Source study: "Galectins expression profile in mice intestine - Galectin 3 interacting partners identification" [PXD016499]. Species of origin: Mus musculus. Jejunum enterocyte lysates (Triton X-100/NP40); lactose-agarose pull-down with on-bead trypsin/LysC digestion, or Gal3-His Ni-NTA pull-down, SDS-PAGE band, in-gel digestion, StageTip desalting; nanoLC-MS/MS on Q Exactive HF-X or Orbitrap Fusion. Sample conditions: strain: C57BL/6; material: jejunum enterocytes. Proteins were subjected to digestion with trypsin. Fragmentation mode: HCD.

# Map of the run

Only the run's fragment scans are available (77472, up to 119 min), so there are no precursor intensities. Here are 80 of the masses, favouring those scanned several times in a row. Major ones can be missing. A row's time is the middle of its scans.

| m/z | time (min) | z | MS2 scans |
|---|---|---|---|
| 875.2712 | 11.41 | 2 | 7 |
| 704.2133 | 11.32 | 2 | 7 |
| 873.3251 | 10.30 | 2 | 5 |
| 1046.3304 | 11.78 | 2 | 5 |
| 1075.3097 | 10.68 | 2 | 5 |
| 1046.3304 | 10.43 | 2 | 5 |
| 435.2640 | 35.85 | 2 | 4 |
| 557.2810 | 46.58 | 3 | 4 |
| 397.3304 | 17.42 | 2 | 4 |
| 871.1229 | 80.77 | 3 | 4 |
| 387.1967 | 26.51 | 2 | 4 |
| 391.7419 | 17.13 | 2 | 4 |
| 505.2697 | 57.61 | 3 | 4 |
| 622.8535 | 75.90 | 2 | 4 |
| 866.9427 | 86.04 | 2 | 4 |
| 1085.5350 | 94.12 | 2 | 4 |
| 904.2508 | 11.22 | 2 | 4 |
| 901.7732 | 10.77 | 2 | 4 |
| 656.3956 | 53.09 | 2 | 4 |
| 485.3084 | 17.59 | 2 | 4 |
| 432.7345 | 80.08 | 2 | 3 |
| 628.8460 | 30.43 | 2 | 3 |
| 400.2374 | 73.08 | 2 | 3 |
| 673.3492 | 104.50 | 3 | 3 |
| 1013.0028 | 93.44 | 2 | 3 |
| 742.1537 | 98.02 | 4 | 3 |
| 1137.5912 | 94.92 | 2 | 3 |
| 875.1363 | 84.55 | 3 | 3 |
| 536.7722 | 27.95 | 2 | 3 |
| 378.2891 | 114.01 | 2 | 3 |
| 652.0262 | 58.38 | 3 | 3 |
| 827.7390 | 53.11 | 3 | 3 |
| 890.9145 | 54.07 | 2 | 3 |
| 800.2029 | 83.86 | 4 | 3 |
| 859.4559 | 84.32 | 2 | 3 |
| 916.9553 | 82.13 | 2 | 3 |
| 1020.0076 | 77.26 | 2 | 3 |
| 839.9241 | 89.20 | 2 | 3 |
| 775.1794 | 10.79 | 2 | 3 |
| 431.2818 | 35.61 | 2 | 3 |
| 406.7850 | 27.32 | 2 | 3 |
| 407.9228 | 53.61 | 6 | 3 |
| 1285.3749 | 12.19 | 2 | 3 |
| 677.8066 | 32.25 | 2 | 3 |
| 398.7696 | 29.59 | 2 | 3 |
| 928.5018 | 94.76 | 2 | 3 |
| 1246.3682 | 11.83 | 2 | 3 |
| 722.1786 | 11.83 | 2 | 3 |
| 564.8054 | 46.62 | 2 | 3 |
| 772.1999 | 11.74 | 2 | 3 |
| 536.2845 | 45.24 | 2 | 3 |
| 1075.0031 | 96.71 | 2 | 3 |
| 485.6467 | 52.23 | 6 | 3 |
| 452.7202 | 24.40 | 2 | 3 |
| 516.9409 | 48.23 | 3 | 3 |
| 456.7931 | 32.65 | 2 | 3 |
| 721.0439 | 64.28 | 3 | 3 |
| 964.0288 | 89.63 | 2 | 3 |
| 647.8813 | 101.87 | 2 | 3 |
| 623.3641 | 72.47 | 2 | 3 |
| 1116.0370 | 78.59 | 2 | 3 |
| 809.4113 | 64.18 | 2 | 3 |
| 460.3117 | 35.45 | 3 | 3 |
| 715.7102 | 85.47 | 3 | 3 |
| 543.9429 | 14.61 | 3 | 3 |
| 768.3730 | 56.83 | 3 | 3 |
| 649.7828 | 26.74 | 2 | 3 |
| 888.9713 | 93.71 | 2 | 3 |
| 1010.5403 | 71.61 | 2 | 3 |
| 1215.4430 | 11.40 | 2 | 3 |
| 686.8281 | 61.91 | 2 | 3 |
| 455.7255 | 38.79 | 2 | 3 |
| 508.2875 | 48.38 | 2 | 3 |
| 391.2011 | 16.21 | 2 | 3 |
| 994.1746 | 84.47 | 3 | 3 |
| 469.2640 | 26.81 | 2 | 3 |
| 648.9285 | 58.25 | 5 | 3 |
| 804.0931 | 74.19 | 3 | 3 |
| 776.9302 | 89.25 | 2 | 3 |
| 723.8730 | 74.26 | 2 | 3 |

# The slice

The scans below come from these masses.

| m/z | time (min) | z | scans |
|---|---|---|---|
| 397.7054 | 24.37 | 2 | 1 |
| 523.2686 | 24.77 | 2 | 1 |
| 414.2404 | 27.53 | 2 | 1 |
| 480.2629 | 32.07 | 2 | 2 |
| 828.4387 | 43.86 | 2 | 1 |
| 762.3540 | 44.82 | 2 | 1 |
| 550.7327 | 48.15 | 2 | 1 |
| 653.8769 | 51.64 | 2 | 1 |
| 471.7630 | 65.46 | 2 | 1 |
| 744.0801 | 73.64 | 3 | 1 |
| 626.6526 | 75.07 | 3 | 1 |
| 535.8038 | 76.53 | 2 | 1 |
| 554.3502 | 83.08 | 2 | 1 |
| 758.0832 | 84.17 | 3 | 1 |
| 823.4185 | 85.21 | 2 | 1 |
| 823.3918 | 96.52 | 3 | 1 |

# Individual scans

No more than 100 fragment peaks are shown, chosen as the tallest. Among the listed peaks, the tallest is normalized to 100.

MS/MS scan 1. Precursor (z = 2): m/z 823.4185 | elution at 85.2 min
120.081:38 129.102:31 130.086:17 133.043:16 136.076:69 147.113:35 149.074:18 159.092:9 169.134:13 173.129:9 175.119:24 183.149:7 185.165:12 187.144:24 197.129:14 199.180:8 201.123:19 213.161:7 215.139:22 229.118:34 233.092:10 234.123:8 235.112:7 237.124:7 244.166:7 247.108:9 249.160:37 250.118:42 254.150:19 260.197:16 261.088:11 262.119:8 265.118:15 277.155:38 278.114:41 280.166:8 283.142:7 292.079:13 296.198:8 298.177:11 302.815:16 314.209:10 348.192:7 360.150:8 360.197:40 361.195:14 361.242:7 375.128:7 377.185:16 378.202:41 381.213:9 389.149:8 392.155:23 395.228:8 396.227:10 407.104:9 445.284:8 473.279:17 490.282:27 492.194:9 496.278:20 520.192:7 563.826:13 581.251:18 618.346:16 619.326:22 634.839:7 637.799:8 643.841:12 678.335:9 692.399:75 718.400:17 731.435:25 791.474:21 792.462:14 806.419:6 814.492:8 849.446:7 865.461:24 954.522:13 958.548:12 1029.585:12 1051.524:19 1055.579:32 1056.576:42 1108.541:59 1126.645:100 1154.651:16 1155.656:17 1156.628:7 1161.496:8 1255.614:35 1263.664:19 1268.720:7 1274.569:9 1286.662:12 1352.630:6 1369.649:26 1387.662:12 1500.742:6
Rank 1: IDMC(+57.02)PANILQETLK - secure, 99%
Matched peaks: 129.102 is y1-H2O, 130.086 is y1-NH3, 133.043 is immonium C(cam), 147.113 is y1, 201.123 is a2, 229.118 is b2, 260.197 is y2, 283.142 is internal PAN, 361.242 is y3, 396.227 is internal PANI, 407.104 is internal DMC(+57.02), 490.282 is y4, 492.194 is a4, 520.192 is b4, 563.826 is y10^2+, 618.346 is y5, 634.839 is y11-H2O^2+, 643.841 is y11^2+, 731.435 is y6, 958.548 is y8, 1029.585 is y9, 1126.645 is y10, 1286.662 is y11
Further peaks fit a co-eluting peptide: LYTLVTYVPVTTFK/2 at m/z 822.96, with 277.155 is b2, 378.202 is b3, 395.228 is y3, 496.278 is y4, 692.399 is y6, 954.522 is y8, 1055.579 is y9, 1154.651 is y10

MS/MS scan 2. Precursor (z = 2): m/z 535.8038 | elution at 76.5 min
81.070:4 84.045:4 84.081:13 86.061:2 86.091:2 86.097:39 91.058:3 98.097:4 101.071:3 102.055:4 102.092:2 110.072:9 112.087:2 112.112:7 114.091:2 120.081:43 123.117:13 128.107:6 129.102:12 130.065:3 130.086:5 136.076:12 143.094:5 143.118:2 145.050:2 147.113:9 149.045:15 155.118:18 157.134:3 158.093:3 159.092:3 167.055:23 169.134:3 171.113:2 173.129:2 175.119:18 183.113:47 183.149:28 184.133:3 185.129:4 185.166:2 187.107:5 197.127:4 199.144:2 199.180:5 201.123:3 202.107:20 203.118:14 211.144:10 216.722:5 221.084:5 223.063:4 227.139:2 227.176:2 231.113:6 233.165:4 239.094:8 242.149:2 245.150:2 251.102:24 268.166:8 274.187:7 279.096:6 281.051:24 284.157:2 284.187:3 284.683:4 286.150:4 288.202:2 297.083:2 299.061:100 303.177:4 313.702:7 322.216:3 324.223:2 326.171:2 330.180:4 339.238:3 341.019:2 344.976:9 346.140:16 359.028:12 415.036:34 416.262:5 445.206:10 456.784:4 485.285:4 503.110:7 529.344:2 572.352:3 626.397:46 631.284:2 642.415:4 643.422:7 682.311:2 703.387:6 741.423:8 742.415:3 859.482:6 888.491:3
Rank 1: (+26.02)-VGFDPILQR - probable, 85%; alternatively none of these - outside chance, 15%
Matched peaks: 84.045 is immonium Q-NH3, 86.097 is immonium L/I, 98.097 is a1, 101.071 is immonium Q, 112.087 is immonium R-NH3, 120.081 is immonium F, 155.118 is a2, 158.093 is y1-NH3, 175.119 is y1, 183.113 is b2, 286.150 is y2-NH3, 303.177 is y2, 313.702 is y5^2+, 326.171 is internal DPI, 330.180 is b3, 416.262 is y3, 445.206 is b4, 529.344 is y4, 626.397 is y5, 741.423 is y6, 888.491 is y7

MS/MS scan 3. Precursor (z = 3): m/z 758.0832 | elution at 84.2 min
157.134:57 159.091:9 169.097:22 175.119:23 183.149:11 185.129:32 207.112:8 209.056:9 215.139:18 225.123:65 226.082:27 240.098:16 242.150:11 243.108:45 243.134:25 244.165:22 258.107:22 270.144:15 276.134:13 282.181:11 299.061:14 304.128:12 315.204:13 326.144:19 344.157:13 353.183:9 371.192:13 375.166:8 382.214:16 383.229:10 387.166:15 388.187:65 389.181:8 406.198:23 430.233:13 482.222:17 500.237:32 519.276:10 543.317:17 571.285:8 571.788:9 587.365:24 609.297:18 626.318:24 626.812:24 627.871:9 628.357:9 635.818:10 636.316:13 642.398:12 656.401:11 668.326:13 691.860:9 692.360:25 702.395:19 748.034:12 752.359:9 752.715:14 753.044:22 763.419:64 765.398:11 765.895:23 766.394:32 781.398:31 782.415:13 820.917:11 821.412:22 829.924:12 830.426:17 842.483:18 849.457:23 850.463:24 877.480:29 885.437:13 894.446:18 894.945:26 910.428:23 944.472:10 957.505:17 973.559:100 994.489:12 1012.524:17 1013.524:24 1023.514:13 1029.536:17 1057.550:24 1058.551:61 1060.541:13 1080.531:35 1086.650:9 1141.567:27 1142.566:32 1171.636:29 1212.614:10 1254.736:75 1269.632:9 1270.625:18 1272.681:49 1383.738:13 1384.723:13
Rank 1: (+42.01)-LSYLPATTEPALPIPGHSLPR - uncertain, 40%; alternatively none of these - uncertain, 60%
Matched peaks: 175.119 is y1, 215.139 is a2, 225.123 is b2-H2O, 243.134 is b2, 270.144 is internal PAT, 282.181 is internal LPA, 371.192 is internal PATT, 382.214 is y7^2+, 383.229 is internal LPAT, 388.187 is b3-H2O, 406.198 is b3, 500.237 is internal PATTE, 519.276 is b4, 627.871 is y12^2+, 763.419 is y7, 877.480 is y17^2+, 973.559 is y9, 1086.650 is y10, 1254.736 is y12

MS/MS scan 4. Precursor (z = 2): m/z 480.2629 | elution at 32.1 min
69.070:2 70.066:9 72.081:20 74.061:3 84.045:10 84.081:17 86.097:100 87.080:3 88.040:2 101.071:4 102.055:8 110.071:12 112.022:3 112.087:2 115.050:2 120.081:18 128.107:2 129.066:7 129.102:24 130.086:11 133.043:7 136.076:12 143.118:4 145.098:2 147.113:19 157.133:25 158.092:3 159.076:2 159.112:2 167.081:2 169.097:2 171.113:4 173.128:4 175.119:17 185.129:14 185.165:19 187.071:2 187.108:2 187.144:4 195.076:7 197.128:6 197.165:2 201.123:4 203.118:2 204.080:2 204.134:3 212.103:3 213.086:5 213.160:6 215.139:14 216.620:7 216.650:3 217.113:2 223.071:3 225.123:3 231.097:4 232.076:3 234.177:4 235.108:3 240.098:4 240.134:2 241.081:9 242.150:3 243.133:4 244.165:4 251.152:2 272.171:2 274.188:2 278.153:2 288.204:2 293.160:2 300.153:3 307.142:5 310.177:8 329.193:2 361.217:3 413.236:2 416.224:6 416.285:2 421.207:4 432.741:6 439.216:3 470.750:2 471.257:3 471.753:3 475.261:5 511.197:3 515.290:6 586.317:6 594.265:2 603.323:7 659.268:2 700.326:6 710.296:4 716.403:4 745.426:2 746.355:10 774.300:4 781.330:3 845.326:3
Rank 1: unidentified

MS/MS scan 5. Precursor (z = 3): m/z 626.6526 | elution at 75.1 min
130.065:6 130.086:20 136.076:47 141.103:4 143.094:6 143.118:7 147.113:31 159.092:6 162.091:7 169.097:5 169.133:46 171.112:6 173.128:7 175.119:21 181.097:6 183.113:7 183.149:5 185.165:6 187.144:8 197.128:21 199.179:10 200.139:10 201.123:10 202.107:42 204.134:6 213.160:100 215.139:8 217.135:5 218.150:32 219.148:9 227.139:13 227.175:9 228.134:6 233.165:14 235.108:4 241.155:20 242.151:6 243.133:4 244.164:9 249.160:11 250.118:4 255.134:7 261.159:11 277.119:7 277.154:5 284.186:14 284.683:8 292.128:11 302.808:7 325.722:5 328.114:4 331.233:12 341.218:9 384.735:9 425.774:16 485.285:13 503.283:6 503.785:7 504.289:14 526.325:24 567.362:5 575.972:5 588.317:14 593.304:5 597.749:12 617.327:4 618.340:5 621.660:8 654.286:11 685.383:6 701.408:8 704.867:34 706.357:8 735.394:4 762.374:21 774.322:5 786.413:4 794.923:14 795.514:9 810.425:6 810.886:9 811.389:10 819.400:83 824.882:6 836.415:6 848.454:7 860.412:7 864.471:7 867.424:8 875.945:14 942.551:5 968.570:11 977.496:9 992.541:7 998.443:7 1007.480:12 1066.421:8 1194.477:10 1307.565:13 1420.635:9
Rank 1: (+26.02)-TLNDMRQEYEQLIAK - favoured, 80%; alternatively none of these - outside chance, 20%
Matched peaks: 130.086 is y1-NH3, 136.076 is immonium Y, 147.113 is y1, 200.139 is y2-H2O, 201.123 is y2-NH3, 213.160 is a2, 218.150 is y2, 241.155 is b2, 331.233 is y3, 704.867 is y11^2+, 762.374 is y12^2+, 810.886 is y13-NH3^2+, 811.389 is y13-NH3^2+ iso1, 819.400 is y13^2+, 875.945 is y14^2+

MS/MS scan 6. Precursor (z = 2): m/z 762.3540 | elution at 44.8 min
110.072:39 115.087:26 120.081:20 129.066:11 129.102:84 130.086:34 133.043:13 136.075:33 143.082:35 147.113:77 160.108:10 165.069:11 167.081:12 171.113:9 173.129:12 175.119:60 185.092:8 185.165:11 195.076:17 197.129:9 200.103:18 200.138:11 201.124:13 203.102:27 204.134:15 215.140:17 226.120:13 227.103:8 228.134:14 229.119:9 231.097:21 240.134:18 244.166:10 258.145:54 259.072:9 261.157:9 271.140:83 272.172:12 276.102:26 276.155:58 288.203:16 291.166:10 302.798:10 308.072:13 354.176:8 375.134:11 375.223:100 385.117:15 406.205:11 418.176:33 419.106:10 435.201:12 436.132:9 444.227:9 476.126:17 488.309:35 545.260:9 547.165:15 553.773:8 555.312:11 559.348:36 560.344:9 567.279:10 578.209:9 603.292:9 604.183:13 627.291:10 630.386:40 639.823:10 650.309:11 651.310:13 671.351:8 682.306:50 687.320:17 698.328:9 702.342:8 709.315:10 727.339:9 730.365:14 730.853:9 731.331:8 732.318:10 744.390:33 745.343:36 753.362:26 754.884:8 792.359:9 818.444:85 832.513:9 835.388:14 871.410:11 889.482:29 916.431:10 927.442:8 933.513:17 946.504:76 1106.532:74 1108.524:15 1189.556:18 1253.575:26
Rank 1: AAQM(+15.99)C(+57.02)GAGMAAIVEK - secure, 99%
Matched peaks: 115.087 is a2, 129.066 is internal GA, 129.102 is y1-H2O, 130.086 is y1-NH3, 133.043 is immonium C(cam), 143.082 is b2, 147.113 is y1, 200.103 is internal AQ, 201.124 is internal VE-CO, 229.119 is internal VE, 258.145 is y2-H2O, 271.140 is b3, 276.102 is internal QM(+15.99), 276.155 is y2, 308.072 is internal M(+15.99)C(+57.02), 354.176 is b4-CH4SO, 375.223 is y3, 418.176 is b4, 436.132 is internal QM(+15.99)C(+57.02), 488.309 is y4, 545.260 is y11-NH3^2+, 553.773 is y11^2+, 559.348 is y5, 578.209 is b5, 627.291 is y12^2+, 630.386 is y6, 682.306 is y13-H2O^2+, 744.390 is y7-NH3, 818.444 is y8, 889.482 is y9, 946.504 is y10, 1106.532 is y11, 1253.575 is y12

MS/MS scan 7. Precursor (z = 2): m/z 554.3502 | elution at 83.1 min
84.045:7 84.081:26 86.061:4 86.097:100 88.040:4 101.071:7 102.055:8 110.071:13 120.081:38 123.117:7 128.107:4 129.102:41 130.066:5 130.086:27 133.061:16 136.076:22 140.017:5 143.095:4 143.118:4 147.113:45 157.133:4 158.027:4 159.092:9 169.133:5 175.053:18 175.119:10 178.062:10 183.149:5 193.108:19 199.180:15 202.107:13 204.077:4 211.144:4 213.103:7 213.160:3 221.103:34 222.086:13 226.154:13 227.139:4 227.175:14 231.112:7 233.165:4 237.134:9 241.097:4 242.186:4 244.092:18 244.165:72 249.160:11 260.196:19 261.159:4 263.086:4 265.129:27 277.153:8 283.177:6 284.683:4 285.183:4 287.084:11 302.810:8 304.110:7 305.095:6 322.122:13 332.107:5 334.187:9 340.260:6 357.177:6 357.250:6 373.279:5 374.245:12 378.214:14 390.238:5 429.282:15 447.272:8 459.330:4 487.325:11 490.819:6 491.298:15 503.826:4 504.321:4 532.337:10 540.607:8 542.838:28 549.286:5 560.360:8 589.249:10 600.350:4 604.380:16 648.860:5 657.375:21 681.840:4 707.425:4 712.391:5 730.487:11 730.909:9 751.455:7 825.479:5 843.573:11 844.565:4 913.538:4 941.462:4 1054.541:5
Rank 1: (+26.02)-THILLFLPK - probable, 90%
Matched peaks: 84.081 is immonium K-NH3, 86.097 is immonium L/I, 110.071 is immonium H, 120.081 is immonium F, 129.102 is y1-H2O, 130.086 is y1-NH3, 147.113 is y1, 226.154 is y2-H2O, 227.139 is y2-NH3, 237.134 is a2, 244.165 is y2, 265.129 is b2, 340.260 is internal ILL, 357.250 is y3, 374.245 is internal LLF, 378.214 is b3, 487.325 is internal ILLF, 490.819 is y8^2+, 491.298 is b4, 504.321 is y4, 604.380 is b5, 730.487 is y6, 751.455 is b6, 843.573 is y7

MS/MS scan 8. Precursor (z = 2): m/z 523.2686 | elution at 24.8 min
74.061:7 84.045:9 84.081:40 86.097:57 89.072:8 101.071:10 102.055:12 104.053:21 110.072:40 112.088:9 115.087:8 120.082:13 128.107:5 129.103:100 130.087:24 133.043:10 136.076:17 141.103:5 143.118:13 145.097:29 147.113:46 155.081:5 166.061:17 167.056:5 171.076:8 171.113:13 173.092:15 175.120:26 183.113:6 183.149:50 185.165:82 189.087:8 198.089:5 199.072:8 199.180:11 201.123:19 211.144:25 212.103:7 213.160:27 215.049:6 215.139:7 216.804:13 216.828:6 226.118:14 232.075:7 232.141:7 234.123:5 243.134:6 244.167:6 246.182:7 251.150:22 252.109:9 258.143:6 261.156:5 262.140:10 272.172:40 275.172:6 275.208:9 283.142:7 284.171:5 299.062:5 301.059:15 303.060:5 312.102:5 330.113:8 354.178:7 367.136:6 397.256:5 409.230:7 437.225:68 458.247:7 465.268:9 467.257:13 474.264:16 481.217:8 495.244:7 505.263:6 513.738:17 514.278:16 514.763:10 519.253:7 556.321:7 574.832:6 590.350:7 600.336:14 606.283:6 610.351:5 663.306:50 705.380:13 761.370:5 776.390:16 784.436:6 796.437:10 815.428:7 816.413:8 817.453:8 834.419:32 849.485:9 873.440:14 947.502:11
Rank 1: TAPLGSTGEGR - secure, 99%
Matched peaks: 74.061 is a1, 84.045 is immonium E-H2O, 86.097 is immonium L/I, 102.055 is immonium E, 112.088 is immonium R-NH3, 145.097 is a2, 155.081 is b2-H2O, 173.092 is b2, 175.120 is y1, 232.141 is y2, 258.143 is internal LGS, 437.225 is y9^2+, 519.253 is y5, 606.283 is y6, 663.306 is y7, 776.390 is y8, 873.440 is y9
Further peaks fit a co-eluting peptide: VLEDSDLKK/2 at m/z 523.79, with 147.113 is y1, 213.160 is b2, 275.208 is y2, 590.350 is y5, 705.380 is y6, 834.419 is y7, 947.502 is y8

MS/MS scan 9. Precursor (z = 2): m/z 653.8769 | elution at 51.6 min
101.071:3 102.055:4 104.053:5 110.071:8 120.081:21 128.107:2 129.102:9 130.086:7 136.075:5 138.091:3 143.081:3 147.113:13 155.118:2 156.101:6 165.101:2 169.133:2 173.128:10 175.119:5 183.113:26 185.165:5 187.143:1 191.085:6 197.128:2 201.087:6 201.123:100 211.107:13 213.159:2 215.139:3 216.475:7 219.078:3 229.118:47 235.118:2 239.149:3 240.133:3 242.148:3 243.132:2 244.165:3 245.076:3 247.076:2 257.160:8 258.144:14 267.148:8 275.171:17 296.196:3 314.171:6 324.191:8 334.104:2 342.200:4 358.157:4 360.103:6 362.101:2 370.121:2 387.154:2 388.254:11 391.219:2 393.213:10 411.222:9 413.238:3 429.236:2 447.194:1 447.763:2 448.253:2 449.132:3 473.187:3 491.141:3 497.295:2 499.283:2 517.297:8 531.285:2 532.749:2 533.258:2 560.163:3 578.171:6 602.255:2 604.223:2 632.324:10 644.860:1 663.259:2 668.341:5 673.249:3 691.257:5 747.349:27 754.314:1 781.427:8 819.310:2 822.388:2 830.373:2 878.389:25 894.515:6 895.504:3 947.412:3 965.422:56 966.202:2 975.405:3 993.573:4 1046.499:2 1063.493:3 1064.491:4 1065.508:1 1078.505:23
Rank 1: EALVILHENIR - probable, 90%
Matched peaks: 102.055 is a1, 110.071 is immonium H, 175.119 is y1, 201.087 is b2, 314.171 is b3, 391.219 is y6^2+, 413.238 is b4, 447.763 is y7^2+, 497.295 is y8^2+, 531.285 is y4, 644.860 is p-H2O^2+, 668.341 is y5, 781.427 is y6, 894.515 is y7, 993.573 is y8
Further peaks fit a co-eluting peptide: EVLSMDDEIQK/2 at m/z 653.81, with 147.113 is y1, 229.118 is b2, 275.171 is y2, 342.200 is b3, 388.254 is y3, 429.236 is b4, 517.297 is y4, 632.324 is y5, 747.349 is y6, 878.389 is y7, 965.422 is y8, 1078.505 is y9

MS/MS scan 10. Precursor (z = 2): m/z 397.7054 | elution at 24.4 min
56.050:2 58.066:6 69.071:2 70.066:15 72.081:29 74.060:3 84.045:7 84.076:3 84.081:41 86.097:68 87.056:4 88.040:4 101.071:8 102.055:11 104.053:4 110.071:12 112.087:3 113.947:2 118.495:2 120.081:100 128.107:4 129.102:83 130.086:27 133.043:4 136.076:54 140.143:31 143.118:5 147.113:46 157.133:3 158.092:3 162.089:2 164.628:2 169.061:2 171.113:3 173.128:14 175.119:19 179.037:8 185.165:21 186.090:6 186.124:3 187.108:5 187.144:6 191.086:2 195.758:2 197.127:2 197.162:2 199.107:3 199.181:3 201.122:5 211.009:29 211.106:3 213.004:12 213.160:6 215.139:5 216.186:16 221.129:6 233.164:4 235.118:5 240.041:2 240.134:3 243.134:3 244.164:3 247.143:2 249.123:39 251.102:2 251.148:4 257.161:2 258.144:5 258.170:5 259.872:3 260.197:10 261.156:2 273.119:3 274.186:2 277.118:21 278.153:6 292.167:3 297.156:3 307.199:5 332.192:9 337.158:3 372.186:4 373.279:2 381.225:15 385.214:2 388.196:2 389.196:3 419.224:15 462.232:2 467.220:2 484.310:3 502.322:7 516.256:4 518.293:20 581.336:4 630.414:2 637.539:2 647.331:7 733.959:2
Rank 1: FEVSGQK - secure, 98%
Matched peaks: 72.081 is immonium V, 84.045 is immonium E-H2O, 84.081 is immonium K-NH3, 101.071 is immonium Q, 102.055 is immonium E, 120.081 is immonium F, 129.102 is y1-H2O, 130.086 is y1-NH3, 147.113 is y1, 249.123 is a2, 257.161 is y2-H2O, 258.144 is y2-NH3, 273.119 is internal SGQ, 277.118 is b2, 332.192 is y3, 372.186 is internal VSGQ, 389.196 is p-NH3^2+, 419.224 is y4, 518.293 is y5, 647.331 is y6

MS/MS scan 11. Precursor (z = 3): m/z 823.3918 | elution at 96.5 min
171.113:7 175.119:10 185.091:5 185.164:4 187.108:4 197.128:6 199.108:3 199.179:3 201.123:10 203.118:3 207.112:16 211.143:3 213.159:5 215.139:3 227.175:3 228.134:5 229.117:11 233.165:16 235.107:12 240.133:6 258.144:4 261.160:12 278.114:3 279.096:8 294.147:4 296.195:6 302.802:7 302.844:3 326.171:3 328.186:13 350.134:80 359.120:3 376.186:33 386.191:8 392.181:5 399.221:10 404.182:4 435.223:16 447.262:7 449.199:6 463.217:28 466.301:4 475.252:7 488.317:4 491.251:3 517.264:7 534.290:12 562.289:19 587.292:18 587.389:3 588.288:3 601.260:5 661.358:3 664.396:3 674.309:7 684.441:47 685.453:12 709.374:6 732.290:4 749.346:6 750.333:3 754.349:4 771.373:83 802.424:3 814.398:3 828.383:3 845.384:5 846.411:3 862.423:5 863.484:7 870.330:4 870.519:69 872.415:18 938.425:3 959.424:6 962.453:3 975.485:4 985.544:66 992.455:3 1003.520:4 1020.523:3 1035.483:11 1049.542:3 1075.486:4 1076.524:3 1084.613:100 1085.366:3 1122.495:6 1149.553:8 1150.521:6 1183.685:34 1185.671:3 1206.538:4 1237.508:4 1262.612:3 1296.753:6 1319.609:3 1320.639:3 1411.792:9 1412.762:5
Rank 1: FIDVPTLC(+57.02)EMLNYTPSPSNNR - secure, 99%
Matched peaks: 175.119 is y1, 233.165 is a2, 261.160 is b2, 294.147 is y5^2+, 328.186 is internal IDV, 376.186 is b3, 386.191 is y7^2+, 447.262 is a4, 449.199 is internal YTPS, 475.252 is b4, 587.292 is y5, 601.260 is internal PTLC(+57.02)E, 674.309 is y6, 754.349 is y7-NH3, 771.373 is y7, 872.415 is y8, 1035.483 is y9, 1206.538 is b10, 1262.612 is y11

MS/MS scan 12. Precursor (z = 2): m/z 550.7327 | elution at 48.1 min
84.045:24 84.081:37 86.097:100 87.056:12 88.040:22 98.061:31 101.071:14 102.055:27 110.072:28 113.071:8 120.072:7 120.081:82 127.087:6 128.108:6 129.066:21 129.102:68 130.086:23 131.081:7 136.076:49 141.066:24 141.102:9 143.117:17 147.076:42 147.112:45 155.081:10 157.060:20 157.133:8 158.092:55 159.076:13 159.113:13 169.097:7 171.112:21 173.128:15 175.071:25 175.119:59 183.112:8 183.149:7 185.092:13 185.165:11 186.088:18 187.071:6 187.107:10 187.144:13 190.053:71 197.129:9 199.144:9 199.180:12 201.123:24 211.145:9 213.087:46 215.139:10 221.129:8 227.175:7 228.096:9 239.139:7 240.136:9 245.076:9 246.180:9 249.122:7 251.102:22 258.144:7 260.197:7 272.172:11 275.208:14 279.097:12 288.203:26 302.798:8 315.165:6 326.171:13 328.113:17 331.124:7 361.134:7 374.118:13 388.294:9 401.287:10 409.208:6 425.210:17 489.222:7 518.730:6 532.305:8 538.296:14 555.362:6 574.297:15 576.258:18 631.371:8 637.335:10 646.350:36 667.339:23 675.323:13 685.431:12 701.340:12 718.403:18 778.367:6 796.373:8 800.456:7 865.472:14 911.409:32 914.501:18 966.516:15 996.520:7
Rank 1: (+42.01)-M(+15.99)DEELYSR - secure, 99%
Matched peaks: 84.045 is immonium E-H2O, 86.097 is immonium L/I, 88.040 is immonium D, 102.055 is immonium E, 136.076 is immonium Y, 158.092 is y1-NH3, 175.119 is y1, 190.053 is b1, 374.118 is internal DEE, 425.210 is y3, 518.730 is p-CH4SO^2+, 538.296 is y4, 667.339 is y5, 778.367 is y6-H2O, 796.373 is y6, 911.409 is y7
Further peaks fit a co-eluting peptide: SSADPDLTFSQDLKK/3 at m/z 551.28, with 147.112 is y1, 175.071 is b2, 275.208 is y2, 361.134 is b4, 388.294 is y3, 718.403 is y6, 865.472 is y7

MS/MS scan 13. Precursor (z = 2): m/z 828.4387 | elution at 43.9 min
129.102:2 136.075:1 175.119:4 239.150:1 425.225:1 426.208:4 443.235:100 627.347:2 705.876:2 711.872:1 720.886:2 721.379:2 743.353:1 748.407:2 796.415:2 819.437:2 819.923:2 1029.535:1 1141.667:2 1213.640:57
Rank 1: VRELESTIAVDPGNR - uncertain, 60%; alternatively none of these - uncertain, 40%
Matched peaks: 175.119 is y1, 239.150 is b2-NH3, 425.225 is y4-H2O, 426.208 is y4-NH3, 443.235 is y4, 627.347 is b5, 819.437 is p-H2O^2+, 819.923 is p-NH3^2+, 1029.535 is y10, 1213.640 is b11

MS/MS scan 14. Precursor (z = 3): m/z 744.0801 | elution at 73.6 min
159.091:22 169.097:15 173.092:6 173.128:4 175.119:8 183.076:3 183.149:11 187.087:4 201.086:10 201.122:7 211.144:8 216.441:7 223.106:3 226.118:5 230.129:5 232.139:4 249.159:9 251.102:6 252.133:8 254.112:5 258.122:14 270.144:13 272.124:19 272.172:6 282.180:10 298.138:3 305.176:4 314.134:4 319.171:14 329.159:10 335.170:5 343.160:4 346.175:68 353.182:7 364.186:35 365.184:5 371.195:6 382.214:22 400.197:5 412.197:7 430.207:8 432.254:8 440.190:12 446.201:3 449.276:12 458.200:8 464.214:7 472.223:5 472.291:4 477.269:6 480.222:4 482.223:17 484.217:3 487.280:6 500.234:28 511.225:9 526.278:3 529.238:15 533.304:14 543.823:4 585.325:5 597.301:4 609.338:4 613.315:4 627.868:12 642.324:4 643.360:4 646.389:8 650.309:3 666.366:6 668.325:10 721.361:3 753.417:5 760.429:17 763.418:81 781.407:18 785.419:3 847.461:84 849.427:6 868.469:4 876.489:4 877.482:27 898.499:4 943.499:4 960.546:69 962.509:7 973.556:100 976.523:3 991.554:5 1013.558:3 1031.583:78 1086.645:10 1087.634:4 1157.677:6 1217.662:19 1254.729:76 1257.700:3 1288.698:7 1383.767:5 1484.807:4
Rank 1: LSYLPATTEPALPIPGHSLPR - secure, 99%
Matched peaks: 169.097 is internal PA, 173.092 is internal AT, 173.128 is a2, 175.119 is y1, 183.149 is internal LP-CO, 201.122 is b2, 211.144 is internal LP, 223.106 is internal SY-CO, 251.102 is internal SY, 252.133 is internal PAT-H2O, 270.144 is internal PAT, 272.172 is y2, 282.180 is internal LPA, 298.138 is internal EPA, 305.176 is y5^2+, 346.175 is b3-H2O, 364.186 is b3, 382.214 is y7^2+, 449.276 is a4, 472.291 is y4, 477.269 is b4, 487.280 is y9^2+, 500.234 is internal PATTE, 543.823 is y10^2+, 609.338 is y5, 627.868 is y12^2+, 666.366 is y6, 763.418 is y7, 847.461 is b8, 868.469 is y17-H2O^2+, 877.482 is y17^2+, 973.556 is y9, 1086.645 is y10, 1157.677 is y11, 1254.729 is y12, 1383.767 is y13, 1484.807 is y14
Further peaks fit a co-eluting peptide: EAAWAISNLTISGR/2 at m/z 744.89, with 201.086 is b2, 232.139 is y2, 272.124 is b3, 319.171 is y3, 432.254 is y4, 458.200 is b4, 529.238 is b5, 533.304 is y5, 642.324 is b6, 646.389 is y6, 760.429 is y7, 960.546 is y9, 1031.583 is y10, 1217.662 is y11, 1288.698 is y12

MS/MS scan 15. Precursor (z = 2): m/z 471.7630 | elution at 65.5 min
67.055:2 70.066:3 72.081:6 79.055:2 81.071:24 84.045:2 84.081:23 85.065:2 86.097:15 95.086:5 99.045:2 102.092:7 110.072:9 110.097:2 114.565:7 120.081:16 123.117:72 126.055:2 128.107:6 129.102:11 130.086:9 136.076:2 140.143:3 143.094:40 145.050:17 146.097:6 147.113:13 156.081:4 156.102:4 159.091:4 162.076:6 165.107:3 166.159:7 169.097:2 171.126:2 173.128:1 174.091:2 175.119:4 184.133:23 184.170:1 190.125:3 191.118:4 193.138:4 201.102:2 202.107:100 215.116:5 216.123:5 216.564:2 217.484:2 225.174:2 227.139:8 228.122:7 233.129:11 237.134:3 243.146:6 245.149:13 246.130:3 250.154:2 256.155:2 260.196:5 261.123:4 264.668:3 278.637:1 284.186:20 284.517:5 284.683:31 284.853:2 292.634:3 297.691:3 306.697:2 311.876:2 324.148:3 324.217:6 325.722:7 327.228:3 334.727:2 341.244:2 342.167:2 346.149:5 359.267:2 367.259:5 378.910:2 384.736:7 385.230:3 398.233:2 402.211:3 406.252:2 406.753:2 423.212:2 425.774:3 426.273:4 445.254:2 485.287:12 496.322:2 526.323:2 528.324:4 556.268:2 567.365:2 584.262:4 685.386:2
Rank 1: (+26.02)-FSWHVIK - uncertain, 60%; alternatively none of these - uncertain, 40%
Matched peaks: 72.081 is immonium V, 84.081 is immonium K-NH3, 86.097 is immonium L/I, 110.072 is immonium H, 120.081 is immonium F, 129.102 is y1-H2O, 130.086 is y1-NH3, 146.097 is a1, 147.113 is y1, 159.091 is immonium W, 174.091 is b1, 233.129 is a2, 260.196 is y2, 261.123 is b2, 292.634 is b4^2+, 342.167 is b5^2+, 359.267 is y3, 496.322 is y4, 556.268 is a4, 584.262 is b4

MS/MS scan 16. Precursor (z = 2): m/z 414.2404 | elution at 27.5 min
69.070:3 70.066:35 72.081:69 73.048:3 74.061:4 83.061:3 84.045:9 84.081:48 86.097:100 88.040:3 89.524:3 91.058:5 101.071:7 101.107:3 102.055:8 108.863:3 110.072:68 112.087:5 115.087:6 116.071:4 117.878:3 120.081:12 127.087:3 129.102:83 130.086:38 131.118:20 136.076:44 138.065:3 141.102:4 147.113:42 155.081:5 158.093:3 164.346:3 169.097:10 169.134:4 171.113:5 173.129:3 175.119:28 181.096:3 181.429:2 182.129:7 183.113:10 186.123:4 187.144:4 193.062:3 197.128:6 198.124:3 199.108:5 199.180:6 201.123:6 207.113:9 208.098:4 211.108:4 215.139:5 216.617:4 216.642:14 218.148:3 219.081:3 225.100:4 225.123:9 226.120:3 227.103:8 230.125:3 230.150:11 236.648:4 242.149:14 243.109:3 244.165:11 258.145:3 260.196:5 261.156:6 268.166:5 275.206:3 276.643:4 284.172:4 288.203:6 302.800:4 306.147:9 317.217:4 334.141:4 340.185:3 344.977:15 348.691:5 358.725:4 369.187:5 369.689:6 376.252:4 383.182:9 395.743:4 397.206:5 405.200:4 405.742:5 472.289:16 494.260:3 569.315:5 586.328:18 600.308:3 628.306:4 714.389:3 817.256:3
Rank 1: IQNPSLR - probable, 95%
Matched peaks: 70.066 is immonium P, 84.045 is immonium Q-NH3, 86.097 is immonium L/I, 101.071 is immonium Q, 112.087 is immonium R-NH3, 158.093 is y1-NH3, 175.119 is y1, 225.123 is b2-NH3, 236.648 is y4^2+, 242.149 is b2, 288.203 is y2, 348.691 is y6-H2O^2+, 472.289 is y4, 586.328 is y5, 714.389 is y6

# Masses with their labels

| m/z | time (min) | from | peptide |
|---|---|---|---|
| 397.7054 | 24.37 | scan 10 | FEVSGQK |
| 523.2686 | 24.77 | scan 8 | TAPLGSTGEGR |
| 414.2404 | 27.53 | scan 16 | IQNPSLR |
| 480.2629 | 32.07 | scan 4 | not assigned |
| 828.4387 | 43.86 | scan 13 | VRELESTIAVDPGNR (uncertain) |
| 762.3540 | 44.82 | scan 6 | AAQM(+15.99)C(+57.02)GAGMAAIVEK |
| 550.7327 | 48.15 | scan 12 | (+42.01)-M(+15.99)DEELYSR |
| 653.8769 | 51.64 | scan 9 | EALVILHENIR |
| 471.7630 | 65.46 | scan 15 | (+26.02)-FSWHVIK (uncertain) |
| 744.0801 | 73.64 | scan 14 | LSYLPATTEPALPIPGHSLPR |
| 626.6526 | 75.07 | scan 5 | (+26.02)-TLNDMRQEYEQLIAK (uncertain) |
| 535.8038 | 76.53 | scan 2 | (+26.02)-VGFDPILQR |
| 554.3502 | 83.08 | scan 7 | (+26.02)-THILLFLPK |
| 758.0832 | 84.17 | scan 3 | (+42.01)-LSYLPATTEPALPIPGHSLPR (only a guess) |
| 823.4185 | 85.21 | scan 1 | IDMC(+57.02)PANILQETLK |
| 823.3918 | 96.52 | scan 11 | FIDVPTLC(+57.02)EMLNYTPSPSNNR |